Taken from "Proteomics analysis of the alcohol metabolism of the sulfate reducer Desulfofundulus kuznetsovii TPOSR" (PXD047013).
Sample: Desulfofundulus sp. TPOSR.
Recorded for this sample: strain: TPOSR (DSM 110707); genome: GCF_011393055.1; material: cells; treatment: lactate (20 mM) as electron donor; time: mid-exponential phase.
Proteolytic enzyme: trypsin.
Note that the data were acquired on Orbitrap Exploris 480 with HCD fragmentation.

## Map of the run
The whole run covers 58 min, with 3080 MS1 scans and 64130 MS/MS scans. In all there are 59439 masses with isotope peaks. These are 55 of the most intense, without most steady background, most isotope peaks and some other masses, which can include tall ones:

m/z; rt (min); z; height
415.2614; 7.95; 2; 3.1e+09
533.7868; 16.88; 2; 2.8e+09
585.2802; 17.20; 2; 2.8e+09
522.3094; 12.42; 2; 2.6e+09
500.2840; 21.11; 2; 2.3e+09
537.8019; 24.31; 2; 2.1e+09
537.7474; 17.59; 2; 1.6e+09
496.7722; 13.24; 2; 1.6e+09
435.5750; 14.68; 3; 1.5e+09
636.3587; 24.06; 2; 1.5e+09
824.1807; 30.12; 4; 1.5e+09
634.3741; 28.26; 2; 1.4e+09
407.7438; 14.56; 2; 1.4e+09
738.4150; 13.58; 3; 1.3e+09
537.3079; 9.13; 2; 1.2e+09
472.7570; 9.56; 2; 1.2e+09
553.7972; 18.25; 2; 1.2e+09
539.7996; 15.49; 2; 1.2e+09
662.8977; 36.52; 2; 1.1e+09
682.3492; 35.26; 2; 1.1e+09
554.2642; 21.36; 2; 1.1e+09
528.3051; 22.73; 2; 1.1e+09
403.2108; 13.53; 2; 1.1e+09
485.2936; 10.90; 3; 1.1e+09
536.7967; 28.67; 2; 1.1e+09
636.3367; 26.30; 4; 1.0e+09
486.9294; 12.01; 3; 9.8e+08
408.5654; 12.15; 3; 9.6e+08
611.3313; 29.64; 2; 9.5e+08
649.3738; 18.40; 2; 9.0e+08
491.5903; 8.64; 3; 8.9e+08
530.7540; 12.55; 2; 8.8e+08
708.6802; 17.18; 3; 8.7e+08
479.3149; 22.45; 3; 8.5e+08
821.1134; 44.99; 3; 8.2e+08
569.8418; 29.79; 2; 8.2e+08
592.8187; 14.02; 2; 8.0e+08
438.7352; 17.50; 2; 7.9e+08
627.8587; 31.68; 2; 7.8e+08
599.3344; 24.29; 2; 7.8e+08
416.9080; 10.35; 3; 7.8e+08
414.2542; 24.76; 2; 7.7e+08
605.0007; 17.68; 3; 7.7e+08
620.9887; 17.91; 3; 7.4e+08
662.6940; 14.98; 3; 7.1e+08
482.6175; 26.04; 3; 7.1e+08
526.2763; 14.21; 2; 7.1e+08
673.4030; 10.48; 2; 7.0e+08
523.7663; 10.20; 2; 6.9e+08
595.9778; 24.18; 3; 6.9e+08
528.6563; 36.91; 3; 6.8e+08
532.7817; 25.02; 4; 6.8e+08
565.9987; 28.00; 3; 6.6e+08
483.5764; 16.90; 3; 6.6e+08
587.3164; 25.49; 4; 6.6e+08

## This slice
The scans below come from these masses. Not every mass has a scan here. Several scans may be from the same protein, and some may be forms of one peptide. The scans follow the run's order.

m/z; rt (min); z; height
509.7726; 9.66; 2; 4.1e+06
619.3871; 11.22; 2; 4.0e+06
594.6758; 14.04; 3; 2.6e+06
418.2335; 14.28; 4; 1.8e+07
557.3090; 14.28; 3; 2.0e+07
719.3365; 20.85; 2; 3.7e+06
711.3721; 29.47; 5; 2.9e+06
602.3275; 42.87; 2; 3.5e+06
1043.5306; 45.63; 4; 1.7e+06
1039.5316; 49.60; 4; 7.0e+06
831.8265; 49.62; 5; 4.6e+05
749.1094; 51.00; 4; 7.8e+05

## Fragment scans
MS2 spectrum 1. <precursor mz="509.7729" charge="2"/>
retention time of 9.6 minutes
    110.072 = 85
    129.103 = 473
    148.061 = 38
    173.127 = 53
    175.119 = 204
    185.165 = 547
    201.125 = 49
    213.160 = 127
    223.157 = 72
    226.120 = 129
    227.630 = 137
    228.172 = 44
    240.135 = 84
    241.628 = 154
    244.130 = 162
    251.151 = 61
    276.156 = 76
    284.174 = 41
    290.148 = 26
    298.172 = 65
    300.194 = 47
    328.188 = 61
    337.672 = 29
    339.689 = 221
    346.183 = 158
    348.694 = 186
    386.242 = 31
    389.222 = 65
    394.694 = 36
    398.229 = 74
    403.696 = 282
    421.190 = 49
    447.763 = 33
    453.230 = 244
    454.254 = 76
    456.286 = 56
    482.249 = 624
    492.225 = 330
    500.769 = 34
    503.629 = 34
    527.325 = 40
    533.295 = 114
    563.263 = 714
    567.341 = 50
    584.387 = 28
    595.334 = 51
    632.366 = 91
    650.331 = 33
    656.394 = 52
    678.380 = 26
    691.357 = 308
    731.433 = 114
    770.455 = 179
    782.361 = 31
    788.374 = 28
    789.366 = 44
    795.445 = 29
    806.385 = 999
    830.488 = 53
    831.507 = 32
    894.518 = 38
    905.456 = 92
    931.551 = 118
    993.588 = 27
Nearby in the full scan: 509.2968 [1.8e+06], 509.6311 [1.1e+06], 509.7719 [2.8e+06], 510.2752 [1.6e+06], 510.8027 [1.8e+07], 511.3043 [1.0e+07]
Fragment annotation:
y1 +R	175.119
y2 +D	290.148
y3 +M	421.190
y4 +A	492.225
y5 +A	563.263
y6 +K	691.357
y6++	346.183
y7 +D	806.385
y7++	403.696
y8 +V	905.456
y8++	453.230
b2 +LV	213.160
b3 +D	328.188
b4 +K	456.286
b5 +A	527.325
y6-NH3++	337.672
y7-H2O	788.374
y7-NH3	789.366
y7-H2O++	394.694
a2	185.165
a3	300.194
prec-H2O++	500.769
internal DK	244.130
Interpretation: LVDKAAMDR [secure]

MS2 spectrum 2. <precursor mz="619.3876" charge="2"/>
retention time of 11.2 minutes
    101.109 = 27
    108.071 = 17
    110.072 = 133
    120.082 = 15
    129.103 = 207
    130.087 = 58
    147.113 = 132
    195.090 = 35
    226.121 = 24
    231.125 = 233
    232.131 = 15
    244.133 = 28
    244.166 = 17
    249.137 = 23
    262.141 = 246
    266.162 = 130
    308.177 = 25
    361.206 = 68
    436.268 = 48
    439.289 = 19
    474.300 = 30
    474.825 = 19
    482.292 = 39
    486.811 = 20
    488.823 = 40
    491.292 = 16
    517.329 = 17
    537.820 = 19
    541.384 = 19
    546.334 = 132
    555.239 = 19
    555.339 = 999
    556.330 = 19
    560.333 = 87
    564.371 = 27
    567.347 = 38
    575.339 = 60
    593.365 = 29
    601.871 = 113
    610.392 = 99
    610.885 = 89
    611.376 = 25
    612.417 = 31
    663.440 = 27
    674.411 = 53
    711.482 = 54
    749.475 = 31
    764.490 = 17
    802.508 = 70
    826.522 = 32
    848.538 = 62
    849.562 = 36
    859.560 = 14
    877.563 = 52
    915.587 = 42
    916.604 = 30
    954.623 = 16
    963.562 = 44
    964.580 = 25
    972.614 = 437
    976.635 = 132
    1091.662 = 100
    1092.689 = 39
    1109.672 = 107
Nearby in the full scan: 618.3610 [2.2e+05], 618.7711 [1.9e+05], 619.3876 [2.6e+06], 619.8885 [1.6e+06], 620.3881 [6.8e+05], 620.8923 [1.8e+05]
Fragment annotation:
y1 +K	147.113
y2 +D	262.141
y3 +V	361.206
y4 +L	474.300
y5 +T	575.339
y6 +V	674.411
y7 +K	802.508
y8 +L	915.587
y9 +G	972.614
y9++	486.811
y10 +H	1109.672
y10++	555.339
b2 +KH	266.162
b4 +GL	436.268
b5 +K	564.371
b6 +V	663.440
b7 +T	764.490
b8 +L	877.563
b8++	439.289
b9 +V	976.635
b9++	488.823
b10 +D	1091.662
b10++	546.334
y1-H2O	129.103
y1-NH3	130.087
y2-H2O	244.133
b2-NH3	249.137
b8-H2O	859.560
b10-NH3++	537.820
a1	101.109
internal HG	195.090
imm(H)	110.072
Interpretation: KHGLKVTLVDK [secure]

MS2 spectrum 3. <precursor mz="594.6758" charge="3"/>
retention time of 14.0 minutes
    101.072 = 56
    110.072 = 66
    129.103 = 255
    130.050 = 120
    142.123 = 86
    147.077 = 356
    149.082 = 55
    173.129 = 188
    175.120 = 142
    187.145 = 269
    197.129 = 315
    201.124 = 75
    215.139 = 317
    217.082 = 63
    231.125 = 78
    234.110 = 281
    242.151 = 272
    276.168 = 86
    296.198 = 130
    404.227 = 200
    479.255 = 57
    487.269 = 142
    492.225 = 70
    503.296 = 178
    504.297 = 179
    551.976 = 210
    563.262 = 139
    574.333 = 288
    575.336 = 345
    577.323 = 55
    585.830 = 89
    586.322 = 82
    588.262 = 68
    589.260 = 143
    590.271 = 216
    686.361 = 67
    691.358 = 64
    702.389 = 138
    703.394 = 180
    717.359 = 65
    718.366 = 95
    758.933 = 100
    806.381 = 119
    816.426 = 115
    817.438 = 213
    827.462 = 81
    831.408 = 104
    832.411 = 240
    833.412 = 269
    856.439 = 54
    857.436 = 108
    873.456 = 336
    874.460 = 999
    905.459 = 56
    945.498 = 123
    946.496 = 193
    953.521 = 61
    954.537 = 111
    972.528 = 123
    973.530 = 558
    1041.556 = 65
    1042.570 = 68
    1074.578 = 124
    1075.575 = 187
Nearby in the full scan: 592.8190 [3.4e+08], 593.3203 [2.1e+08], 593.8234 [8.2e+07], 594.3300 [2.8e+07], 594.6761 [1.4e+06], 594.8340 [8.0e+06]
Against scan 2, the neutral mass is about 544.24 Da heavier. Shifted by that mass, divided by the ion's charge: that scan's y1 to 691.358 (y6 here), y2 to 806.381 (y7 here), y3 to 905.459 (y8 here), y9++ to 758.933 (y14++ here), y10++ to 827.462 (y15++ here).
Fragment annotation:
y1 +R	175.120
y4 +AMD	492.225
y5 +A	563.262
y6 +K	691.358
y7 +D	806.381
y8 +V	905.459
y14++	758.933
y15++ +H	827.462
y15+++	551.976
imm(H)	110.072
Interpretation: KHGLKVTLVDKAAMDR [probable]

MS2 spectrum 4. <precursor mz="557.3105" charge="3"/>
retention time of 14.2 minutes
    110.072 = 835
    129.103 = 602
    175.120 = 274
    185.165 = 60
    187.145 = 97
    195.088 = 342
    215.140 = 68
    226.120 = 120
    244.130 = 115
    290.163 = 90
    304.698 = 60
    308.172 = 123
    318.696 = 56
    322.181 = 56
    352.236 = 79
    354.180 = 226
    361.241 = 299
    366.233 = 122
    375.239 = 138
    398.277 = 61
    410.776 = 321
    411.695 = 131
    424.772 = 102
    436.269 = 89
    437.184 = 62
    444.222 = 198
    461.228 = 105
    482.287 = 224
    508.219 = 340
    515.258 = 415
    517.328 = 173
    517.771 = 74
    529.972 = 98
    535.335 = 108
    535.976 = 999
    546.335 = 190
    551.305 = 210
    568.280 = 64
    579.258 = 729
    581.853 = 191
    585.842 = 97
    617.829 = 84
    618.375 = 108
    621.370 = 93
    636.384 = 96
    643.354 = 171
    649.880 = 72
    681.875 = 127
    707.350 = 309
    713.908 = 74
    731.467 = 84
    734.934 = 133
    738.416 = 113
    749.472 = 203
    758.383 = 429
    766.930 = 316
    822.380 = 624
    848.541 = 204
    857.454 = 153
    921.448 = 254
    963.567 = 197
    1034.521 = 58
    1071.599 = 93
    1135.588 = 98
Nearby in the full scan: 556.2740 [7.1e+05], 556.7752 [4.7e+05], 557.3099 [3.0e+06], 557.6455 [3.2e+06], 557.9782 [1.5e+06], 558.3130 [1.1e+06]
Fragment annotation:
y1 +R	175.120
y3 +M[+15.9949]D	437.184
y4 +A	508.219
y5 +A	579.258
y6 +K	707.350
y6++	354.180
y7 +D	822.380
y7++	411.695
y8 +V	921.448
y8++	461.228
y9++ +L	517.771
y10 +T	1135.588
y11++ +V	617.829
y12++ +K	681.875
y13++ +L	738.416
y14++ +G	766.930
b2 +HG	195.088
b3 +L	308.172
b4 +K	436.269
b5 +V	535.335
b6 +T	636.384
b6++	318.696
b7 +L	749.472
b7++	375.239
b8 +V	848.541
b8++	424.772
b9 +D	963.567
b9++	482.287
b10++ +K	546.335
b11++ +A	581.853
y4-CH4SO	444.222
y5-CH4SO	515.258
y6-CH4SO	643.354
y6-CH4SO++	322.181
y7-CH4SO	758.383
y8-CH4SO	857.454
y12-CH4SO++	649.880
y14-CH4SO++	734.934
b3-H2O	290.163
b5-H2O	517.328
b6-H2O	618.375
b7-H2O++	366.233
prec-CH4SO+++	535.976
prec-H2O+++	551.305
internal TL-CO	187.145
internal TL	215.140
internal DK	244.130
internal GLKV	398.277
imm(H)	110.072
Interpretation: HGLKVTLVDKAAM[+15.9949]DR [secure]

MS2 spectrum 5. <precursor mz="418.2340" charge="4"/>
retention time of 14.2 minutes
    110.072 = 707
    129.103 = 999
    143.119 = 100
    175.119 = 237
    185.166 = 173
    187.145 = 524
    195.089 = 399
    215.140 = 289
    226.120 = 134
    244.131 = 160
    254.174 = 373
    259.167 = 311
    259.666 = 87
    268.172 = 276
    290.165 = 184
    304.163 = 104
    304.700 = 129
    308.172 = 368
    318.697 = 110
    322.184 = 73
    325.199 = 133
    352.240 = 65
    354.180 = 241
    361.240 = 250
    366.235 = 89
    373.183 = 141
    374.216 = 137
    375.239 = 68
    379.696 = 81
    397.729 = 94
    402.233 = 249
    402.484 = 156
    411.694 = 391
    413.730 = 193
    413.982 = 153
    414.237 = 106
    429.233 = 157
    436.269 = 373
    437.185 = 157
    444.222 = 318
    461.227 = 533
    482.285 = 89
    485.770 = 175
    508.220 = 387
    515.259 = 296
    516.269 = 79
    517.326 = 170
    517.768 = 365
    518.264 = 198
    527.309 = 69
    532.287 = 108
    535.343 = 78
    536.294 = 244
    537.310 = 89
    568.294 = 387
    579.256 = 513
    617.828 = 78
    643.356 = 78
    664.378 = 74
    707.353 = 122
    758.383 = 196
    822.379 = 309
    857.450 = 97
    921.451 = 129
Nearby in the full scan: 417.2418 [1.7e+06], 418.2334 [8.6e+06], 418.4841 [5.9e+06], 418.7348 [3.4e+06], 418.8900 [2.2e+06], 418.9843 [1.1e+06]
The same neutral mass as scan 4, at another charge and at about the same time. Shared peaks include scan 4's y6, y6++, y7, y7++, y8, y8++, y9++ and y11++.
Fragment annotation:
y1 +R	175.119
y3 +M[+15.9949]D	437.185
y4 +A	508.220
y5 +A	579.256
y6 +K	707.353
y6++	354.180
y7 +D	822.379
y7++	411.694
y8 +V	921.451
y8++	461.227
y9++ +L	517.768
y10++ +T	568.294
y11++ +V	617.828
b2 +HG	195.089
b3 +L	308.172
b4 +K	436.269
b5 +V	535.343
b5++	268.172
b6++ +T	318.697
b7++ +L	375.239
b9++ +VD	482.285
y3-CH4SO	373.183
y4-CH4SO	444.222
y5-CH4SO	515.259
y6-CH4SO	643.356
y7-CH4SO	758.383
y7-CH4SO++	379.696
y8-CH4SO	857.450
y9-CH4SO++	485.770
y10-CH4SO++	536.294
b3-H2O	290.165
b5-H2O	517.326
b5-H2O++	259.167
b7-H2O++	366.235
prec-CH4SO++++	402.233
prec-H2O++++	413.730
prec-NH3++++	413.982
internal TL-CO	187.145
internal TL	215.140
internal DK	244.131
internal VDKA	414.237
internal TLVD	429.233
imm(H)	110.072
prec-CH4SO++++ isotope	402.484
Interpretation: HGLKVTLVDKAAM[+15.9949]DR [secure]

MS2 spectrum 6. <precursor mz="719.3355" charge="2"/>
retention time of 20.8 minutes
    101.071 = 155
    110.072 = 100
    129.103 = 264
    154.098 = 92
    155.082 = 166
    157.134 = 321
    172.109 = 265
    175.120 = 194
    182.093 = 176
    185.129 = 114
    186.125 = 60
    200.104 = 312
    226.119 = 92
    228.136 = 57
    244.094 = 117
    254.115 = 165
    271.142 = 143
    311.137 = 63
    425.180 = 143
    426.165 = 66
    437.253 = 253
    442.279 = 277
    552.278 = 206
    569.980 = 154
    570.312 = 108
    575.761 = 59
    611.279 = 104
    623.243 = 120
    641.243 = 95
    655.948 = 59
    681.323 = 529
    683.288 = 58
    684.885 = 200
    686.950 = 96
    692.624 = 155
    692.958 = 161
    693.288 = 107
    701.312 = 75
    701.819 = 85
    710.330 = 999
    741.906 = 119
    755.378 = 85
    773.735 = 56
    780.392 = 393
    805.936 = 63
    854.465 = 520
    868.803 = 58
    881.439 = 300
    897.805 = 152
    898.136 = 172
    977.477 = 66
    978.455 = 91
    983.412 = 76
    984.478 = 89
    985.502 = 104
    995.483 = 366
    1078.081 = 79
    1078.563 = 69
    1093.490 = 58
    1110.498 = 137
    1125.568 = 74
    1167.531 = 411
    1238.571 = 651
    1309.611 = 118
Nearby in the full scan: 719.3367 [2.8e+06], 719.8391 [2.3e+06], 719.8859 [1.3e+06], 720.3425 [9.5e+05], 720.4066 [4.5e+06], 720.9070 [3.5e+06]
Fragment annotation:
y1 +R	175.120
y3 +YV	437.253
y4 +D	552.278
y5 +E	681.323
y6 +V	780.392
y7 +T	881.439
y8 +N	995.483
y10 +GD	1167.531
y11 +A	1238.571
y12 +A	1309.611
b2 +QA	200.104
b3 +A	271.142
y8-H2O	977.477
y8-NH3	978.455
y9-NH3	1093.490
y10-NH3++	575.761
y11-NH3++	611.279
b2-H2O	182.093
b3-NH3	254.115
b4-NH3	311.137
b5-H2O	425.180
b5-NH3	426.165
b10-H2O	983.412
a1	101.071
a2	172.109
prec-H2O++	710.330
internal AGD	244.094
Interpretation: QAAGDNTVEDYVR [secure]

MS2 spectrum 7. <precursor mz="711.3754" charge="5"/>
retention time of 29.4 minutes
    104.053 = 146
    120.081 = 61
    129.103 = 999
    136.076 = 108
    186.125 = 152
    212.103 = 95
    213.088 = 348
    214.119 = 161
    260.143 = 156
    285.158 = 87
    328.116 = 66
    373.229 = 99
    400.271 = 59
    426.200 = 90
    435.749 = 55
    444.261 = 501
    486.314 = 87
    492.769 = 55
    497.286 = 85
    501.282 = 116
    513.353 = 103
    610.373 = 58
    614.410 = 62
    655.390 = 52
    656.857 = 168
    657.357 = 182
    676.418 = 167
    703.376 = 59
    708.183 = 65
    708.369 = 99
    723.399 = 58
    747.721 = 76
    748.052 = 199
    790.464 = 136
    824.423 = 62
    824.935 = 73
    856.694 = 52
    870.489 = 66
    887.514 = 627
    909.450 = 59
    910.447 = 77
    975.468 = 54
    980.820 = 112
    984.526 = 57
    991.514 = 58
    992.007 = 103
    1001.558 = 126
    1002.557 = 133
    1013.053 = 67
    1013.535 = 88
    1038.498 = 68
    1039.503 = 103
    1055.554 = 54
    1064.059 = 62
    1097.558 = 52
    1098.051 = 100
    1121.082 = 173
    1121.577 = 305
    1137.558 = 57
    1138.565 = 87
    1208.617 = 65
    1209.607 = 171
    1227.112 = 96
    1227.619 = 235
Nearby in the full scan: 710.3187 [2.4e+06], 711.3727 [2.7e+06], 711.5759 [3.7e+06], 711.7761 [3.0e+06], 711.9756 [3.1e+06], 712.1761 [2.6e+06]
Fragment annotation:
y3 +RPK	400.271
y4 +I	513.353
y5 +Y	676.418
y6 +N	790.464
y7 +P	887.514
y7++	444.261
y8 +N	1001.558
y8++	501.282
y11++ +PDV	656.857
b19++	1121.082
b19+++	747.721
b21++ +PD	1227.112
y1-H2O	129.103
y8-NH3	984.526
y8-NH3++	492.769
b7-H2O++	435.749
internal DPD	328.116
internal PDVN	426.200
imm(F)	120.081
imm(Y)	136.076
y11++ isotope	657.357
b19+++ isotope	748.052
y8 isotope	1002.557
b19++ isotope	1121.577
b21++ isotope	1227.619
Interpretation: ERILKPLDLFEQFKGATTDPDVNPNYIRPK + a potassium ion in place of a proton (+37.956 Da) (site open) [uncertain]

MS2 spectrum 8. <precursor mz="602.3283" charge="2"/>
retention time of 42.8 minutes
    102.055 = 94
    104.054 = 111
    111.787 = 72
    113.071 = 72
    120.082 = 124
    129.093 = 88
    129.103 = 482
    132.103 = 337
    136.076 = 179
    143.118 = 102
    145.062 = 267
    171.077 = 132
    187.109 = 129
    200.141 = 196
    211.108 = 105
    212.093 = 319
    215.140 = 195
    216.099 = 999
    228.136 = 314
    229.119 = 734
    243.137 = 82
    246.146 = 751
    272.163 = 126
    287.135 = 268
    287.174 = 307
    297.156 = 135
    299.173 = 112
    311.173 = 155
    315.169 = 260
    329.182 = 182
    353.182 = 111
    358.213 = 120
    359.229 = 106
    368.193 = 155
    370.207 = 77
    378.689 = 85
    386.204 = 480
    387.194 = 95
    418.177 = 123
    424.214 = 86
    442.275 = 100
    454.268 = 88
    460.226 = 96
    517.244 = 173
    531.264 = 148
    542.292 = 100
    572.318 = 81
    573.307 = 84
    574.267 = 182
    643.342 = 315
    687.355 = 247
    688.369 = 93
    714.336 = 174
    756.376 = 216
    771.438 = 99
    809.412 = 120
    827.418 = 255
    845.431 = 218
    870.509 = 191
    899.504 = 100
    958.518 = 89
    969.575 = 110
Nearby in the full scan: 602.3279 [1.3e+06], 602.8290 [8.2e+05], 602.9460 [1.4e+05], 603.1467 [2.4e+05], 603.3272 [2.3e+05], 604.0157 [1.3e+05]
Fragment annotation:
y1 +L	132.103
y2 +N	246.146
y3 +I	359.229
b2 +SG	145.062
b3 +A	216.099
b4 +V	315.169
b5 +A	386.204
b6 +M	517.244
b7 +G	574.267
b8 +L	687.355
b10 +SA	845.431
b11 +I	958.518
y2-H2O	228.136
y2-NH3	229.119
b4-H2O	297.156
b5-H2O	368.193
b9-H2O	756.376
b10-H2O	827.418
a4	287.174
internal LSA	272.163
internal AIN	299.173
internal GLSA	329.182
imm(M)	104.054
Interpretation: SGAVAMGLSAINL [secure]

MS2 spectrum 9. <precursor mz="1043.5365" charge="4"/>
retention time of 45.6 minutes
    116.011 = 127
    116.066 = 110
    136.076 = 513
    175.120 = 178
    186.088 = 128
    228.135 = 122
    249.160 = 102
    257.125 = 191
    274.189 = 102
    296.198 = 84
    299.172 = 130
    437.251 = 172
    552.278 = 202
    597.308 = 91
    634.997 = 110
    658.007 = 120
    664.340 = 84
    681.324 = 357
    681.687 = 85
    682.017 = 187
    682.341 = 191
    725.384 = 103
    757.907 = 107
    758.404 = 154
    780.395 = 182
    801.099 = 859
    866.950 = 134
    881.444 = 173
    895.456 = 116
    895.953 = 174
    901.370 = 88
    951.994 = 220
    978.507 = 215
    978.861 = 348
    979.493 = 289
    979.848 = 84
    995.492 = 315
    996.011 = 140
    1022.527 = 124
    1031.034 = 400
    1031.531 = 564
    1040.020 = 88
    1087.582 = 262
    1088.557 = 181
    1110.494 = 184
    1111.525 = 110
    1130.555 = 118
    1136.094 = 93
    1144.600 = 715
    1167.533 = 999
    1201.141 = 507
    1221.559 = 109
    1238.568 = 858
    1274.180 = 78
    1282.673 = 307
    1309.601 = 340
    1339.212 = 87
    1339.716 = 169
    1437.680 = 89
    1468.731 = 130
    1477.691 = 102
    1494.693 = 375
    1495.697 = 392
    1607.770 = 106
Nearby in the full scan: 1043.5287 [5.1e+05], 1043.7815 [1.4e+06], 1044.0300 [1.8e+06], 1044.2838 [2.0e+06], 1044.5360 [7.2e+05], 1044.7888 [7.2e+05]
Compared with scan 6, the neutral mass is about 2733.46 Da heavier. Shared peaks include scan 6's y4, y5, y6, y7, y8, y10, y11 and y12.
Fragment annotation:
y1 +R	175.120
y2 +V	274.189
y3 +Y	437.251
y4 +D	552.278
y5 +E	681.324
y6 +V	780.395
y7 +T	881.444
y8 +N	995.492
y9 +D	1110.494
y10 +G	1167.533
y11 +A	1238.568
y12 +A	1309.601
y13 +Q	1437.680
y14 +G	1494.693
y15 +I	1607.770
b15++	757.907
b17++ +AM[+15.9949]	866.950
b18++ +G	895.456
b18+++	597.308
b19++ +L	951.994
b19+++	634.997
b21++ +SA	1031.034
b22++ +I	1087.582
b22+++	725.384
b23++ +N	1144.600
b24++ +L	1201.141
b24+++	801.099
b25++ +Y	1282.673
b26++ +I	1339.212
b29+++ +GQA	978.507
y11-NH3	1221.559
y14-NH3	1477.691
b3-H2O	296.198
b13-NH3++	664.340
b21-NH3++	1022.527
b23-NH3++	1136.094
b25-NH3++	1274.180
internal GQ	186.088
internal IN	228.135
internal GQA	257.125
internal AIN	299.172
imm(Y)	136.076
b15++ isotope	758.404
b18++ isotope	895.953
b21++ isotope	1031.531
b26++ isotope	1339.716
y14 isotope	1495.697
Interpretation: VTLVDKAAMDRSGAVAM[+15.9949]GLSAINLYIGQAAGDNTVEDYVR [favoured]; or VTLVDKAAM[+15.9949]DRSGAVAMGLSAINLYIGQAAGDNTVEDYVR [outside chance]

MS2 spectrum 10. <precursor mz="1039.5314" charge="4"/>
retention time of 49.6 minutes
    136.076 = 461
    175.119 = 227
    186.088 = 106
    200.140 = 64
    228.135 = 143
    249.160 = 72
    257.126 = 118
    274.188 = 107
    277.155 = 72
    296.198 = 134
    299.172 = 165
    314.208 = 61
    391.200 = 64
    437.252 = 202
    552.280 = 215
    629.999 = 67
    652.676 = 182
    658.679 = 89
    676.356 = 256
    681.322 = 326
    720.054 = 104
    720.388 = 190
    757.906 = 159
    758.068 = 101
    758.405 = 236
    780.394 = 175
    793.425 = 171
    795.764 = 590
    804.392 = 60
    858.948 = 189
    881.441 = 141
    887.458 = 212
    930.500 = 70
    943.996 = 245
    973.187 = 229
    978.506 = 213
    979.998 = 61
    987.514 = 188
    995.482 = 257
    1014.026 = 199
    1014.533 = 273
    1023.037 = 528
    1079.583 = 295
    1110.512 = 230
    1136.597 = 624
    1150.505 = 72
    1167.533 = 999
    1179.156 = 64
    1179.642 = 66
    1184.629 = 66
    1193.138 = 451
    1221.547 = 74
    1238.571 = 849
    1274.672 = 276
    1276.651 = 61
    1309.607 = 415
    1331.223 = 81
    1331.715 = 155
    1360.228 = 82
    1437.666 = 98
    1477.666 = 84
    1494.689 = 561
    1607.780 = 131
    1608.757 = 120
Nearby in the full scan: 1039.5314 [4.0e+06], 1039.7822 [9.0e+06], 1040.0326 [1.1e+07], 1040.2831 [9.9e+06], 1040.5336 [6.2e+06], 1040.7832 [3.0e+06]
Compared with scan 6, this peptide measures about 2717.44 Da heavier. Shared peaks include scan 6's y4, y5, y6, y7, y8, y10, y11 and y12.
Fragment annotation:
y1 +R	175.119
y2 +V	274.188
y3 +Y	437.252
y4 +D	552.280
y5 +E	681.322
y6 +V	780.394
y7 +T	881.441
y8 +N	995.482
y9 +D	1110.512
y10 +G	1167.533
y11 +A	1238.571
y12 +A	1309.607
y13 +Q	1437.666
y14 +G	1494.689
y15 +I	1607.780
y15++	804.392
b3 +VTL	314.208
b15++	757.906
b16++ +A	793.425
b17++ +M	858.948
b18++ +G	887.458
b19++ +L	943.996
b20++ +S	987.514
b20+++	658.679
b21++ +A	1023.037
b22++ +I	1079.583
b22+++	720.054
b23++ +N	1136.597
b23+++	758.068
b24++ +L	1193.138
b24+++	795.764
b25++ +Y	1274.672
b26++ +I	1331.223
b29+++ +GQA	973.187
y10-NH3	1150.505
y11-NH3	1221.547
y14-NH3	1477.666
b3-H2O	296.198
b20-H2O++	978.506
b21-H2O++	1014.026
b24-NH3++	1184.629
internal GQ	186.088
internal KA	200.140
internal IN	228.135
internal LY-CO	249.160
internal GQA	257.126
internal LY	277.155
internal AIN	299.172
internal NLY	391.200
imm(Y)	136.076
b22+++ isotope	720.388
b23+++ isotope	758.405
b21-H2O++ isotope	1014.533
b26++ isotope	1331.715
Interpretation: VTLVDKAAMDRSGAVAMGLSAINLYIGQAAGDNTVEDYVR [secure]

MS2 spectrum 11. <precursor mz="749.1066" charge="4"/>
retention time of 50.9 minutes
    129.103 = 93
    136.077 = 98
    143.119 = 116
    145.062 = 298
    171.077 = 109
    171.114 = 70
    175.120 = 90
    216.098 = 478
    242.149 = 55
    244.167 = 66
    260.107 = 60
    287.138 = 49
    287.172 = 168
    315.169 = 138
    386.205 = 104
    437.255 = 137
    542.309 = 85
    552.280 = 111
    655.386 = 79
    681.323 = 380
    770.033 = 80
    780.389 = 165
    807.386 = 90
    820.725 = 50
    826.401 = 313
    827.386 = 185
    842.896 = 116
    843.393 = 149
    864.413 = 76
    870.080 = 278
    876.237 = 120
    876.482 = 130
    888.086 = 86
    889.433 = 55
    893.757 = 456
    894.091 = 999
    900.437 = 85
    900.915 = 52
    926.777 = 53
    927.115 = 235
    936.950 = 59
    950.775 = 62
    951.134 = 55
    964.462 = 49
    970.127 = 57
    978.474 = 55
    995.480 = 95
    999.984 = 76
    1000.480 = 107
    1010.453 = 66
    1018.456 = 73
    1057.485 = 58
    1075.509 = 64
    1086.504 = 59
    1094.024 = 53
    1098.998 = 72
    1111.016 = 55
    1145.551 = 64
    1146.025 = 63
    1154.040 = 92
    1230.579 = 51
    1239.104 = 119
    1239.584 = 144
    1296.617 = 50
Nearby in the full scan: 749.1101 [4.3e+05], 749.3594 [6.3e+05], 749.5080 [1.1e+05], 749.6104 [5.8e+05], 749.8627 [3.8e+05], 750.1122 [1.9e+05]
Fragment annotation:
y1 +R	175.120
y3 +YV	437.255
y4 +D	552.280
y5 +E	681.323
y6 +V	780.389
y8 +NT	995.480
y18++	1018.456
y21++ +SAI	1154.040
y23++ +GL	1239.104
b2 +SG	145.062
b3 +A	216.098
b4 +V	315.169
b5 +A	386.205
y7-NH3	864.413
y23-NH3++	1230.579
a4	287.172
internal AVA	242.149
internal AMG	260.107
imm(Y)	136.077
Interpretation: SGAVAMGLSAINLYIGQAAGDNTVEDYVR with a calcium ion in place of two protons (+37.947 Da); the site is not settled [uncertain]

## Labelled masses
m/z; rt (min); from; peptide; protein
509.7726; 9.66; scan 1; LVDKAAMDR; Adenylylsulfate reductase subunit A (A0A1M6L506)
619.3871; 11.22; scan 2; KHGLKVTLVDK; Adenylylsulfate reductase subunit A (A0A1M6L506)
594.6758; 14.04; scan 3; KHGLKVTLVDKAAMDR; Adenylylsulfate reductase subunit A (A0A1M6L506)
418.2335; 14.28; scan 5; HGLKVTLVDKAAM[+15.9949]DR; Adenylylsulfate reductase subunit A (A0A1M6L506)
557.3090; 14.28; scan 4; HGLKVTLVDKAAM[+15.9949]DR; Adenylylsulfate reductase subunit A (A0A1M6L506)
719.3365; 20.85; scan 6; QAAGDNTVEDYVR; Adenylylsulfate reductase subunit A (A0A1M6L506)
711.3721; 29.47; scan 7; ERILKPLDLFEQFKGATTDPDVNPNYIRPK with a potassium ion in place of a proton (+37.956 Da); the site is not settled (only a guess); a variant or close relative of Adenylylsulfate reductase subunit A (A0A1M6L506), if the peptide is right
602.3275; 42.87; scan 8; SGAVAMGLSAINL; Adenylylsulfate reductase subunit A (A0A1M6L506)
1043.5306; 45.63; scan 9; VTLVDKAAMDRSGAVAM[+15.9949]GLSAINLYIGQAAGDNTVEDYVR (site uncertain); Adenylylsulfate reductase subunit A (A0A1M6L506)
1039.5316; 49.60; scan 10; VTLVDKAAMDRSGAVAMGLSAINLYIGQAAGDNTVEDYVR; Adenylylsulfate reductase subunit A (A0A1M6L506)
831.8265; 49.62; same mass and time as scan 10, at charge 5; VTLVDKAAMDRSGAVAMGLSAINLYIGQAAGDNTVEDYVR; Adenylylsulfate reductase subunit A (A0A1M6L506)
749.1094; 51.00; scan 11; SGAVAMGLSAINLYIGQAAGDNTVEDYVR and a calcium ion in place of two protons (+37.947 Da), position not fixed by the fragments (only a guess); Adenylylsulfate reductase subunit A (A0A1M6L506), if the peptide is right

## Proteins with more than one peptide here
- Scans 1, 2, 3, 4, 5, 6, 8, 9 and 10: 7 peptides of Adenylylsulfate reductase subunit A (SAMN02745219_03058, A0A1M6L506, Desulfofundulus thermosubterraneus). These scans cover residues 35-79 of its 627 residues. Scans 7 and 11 may belong here too.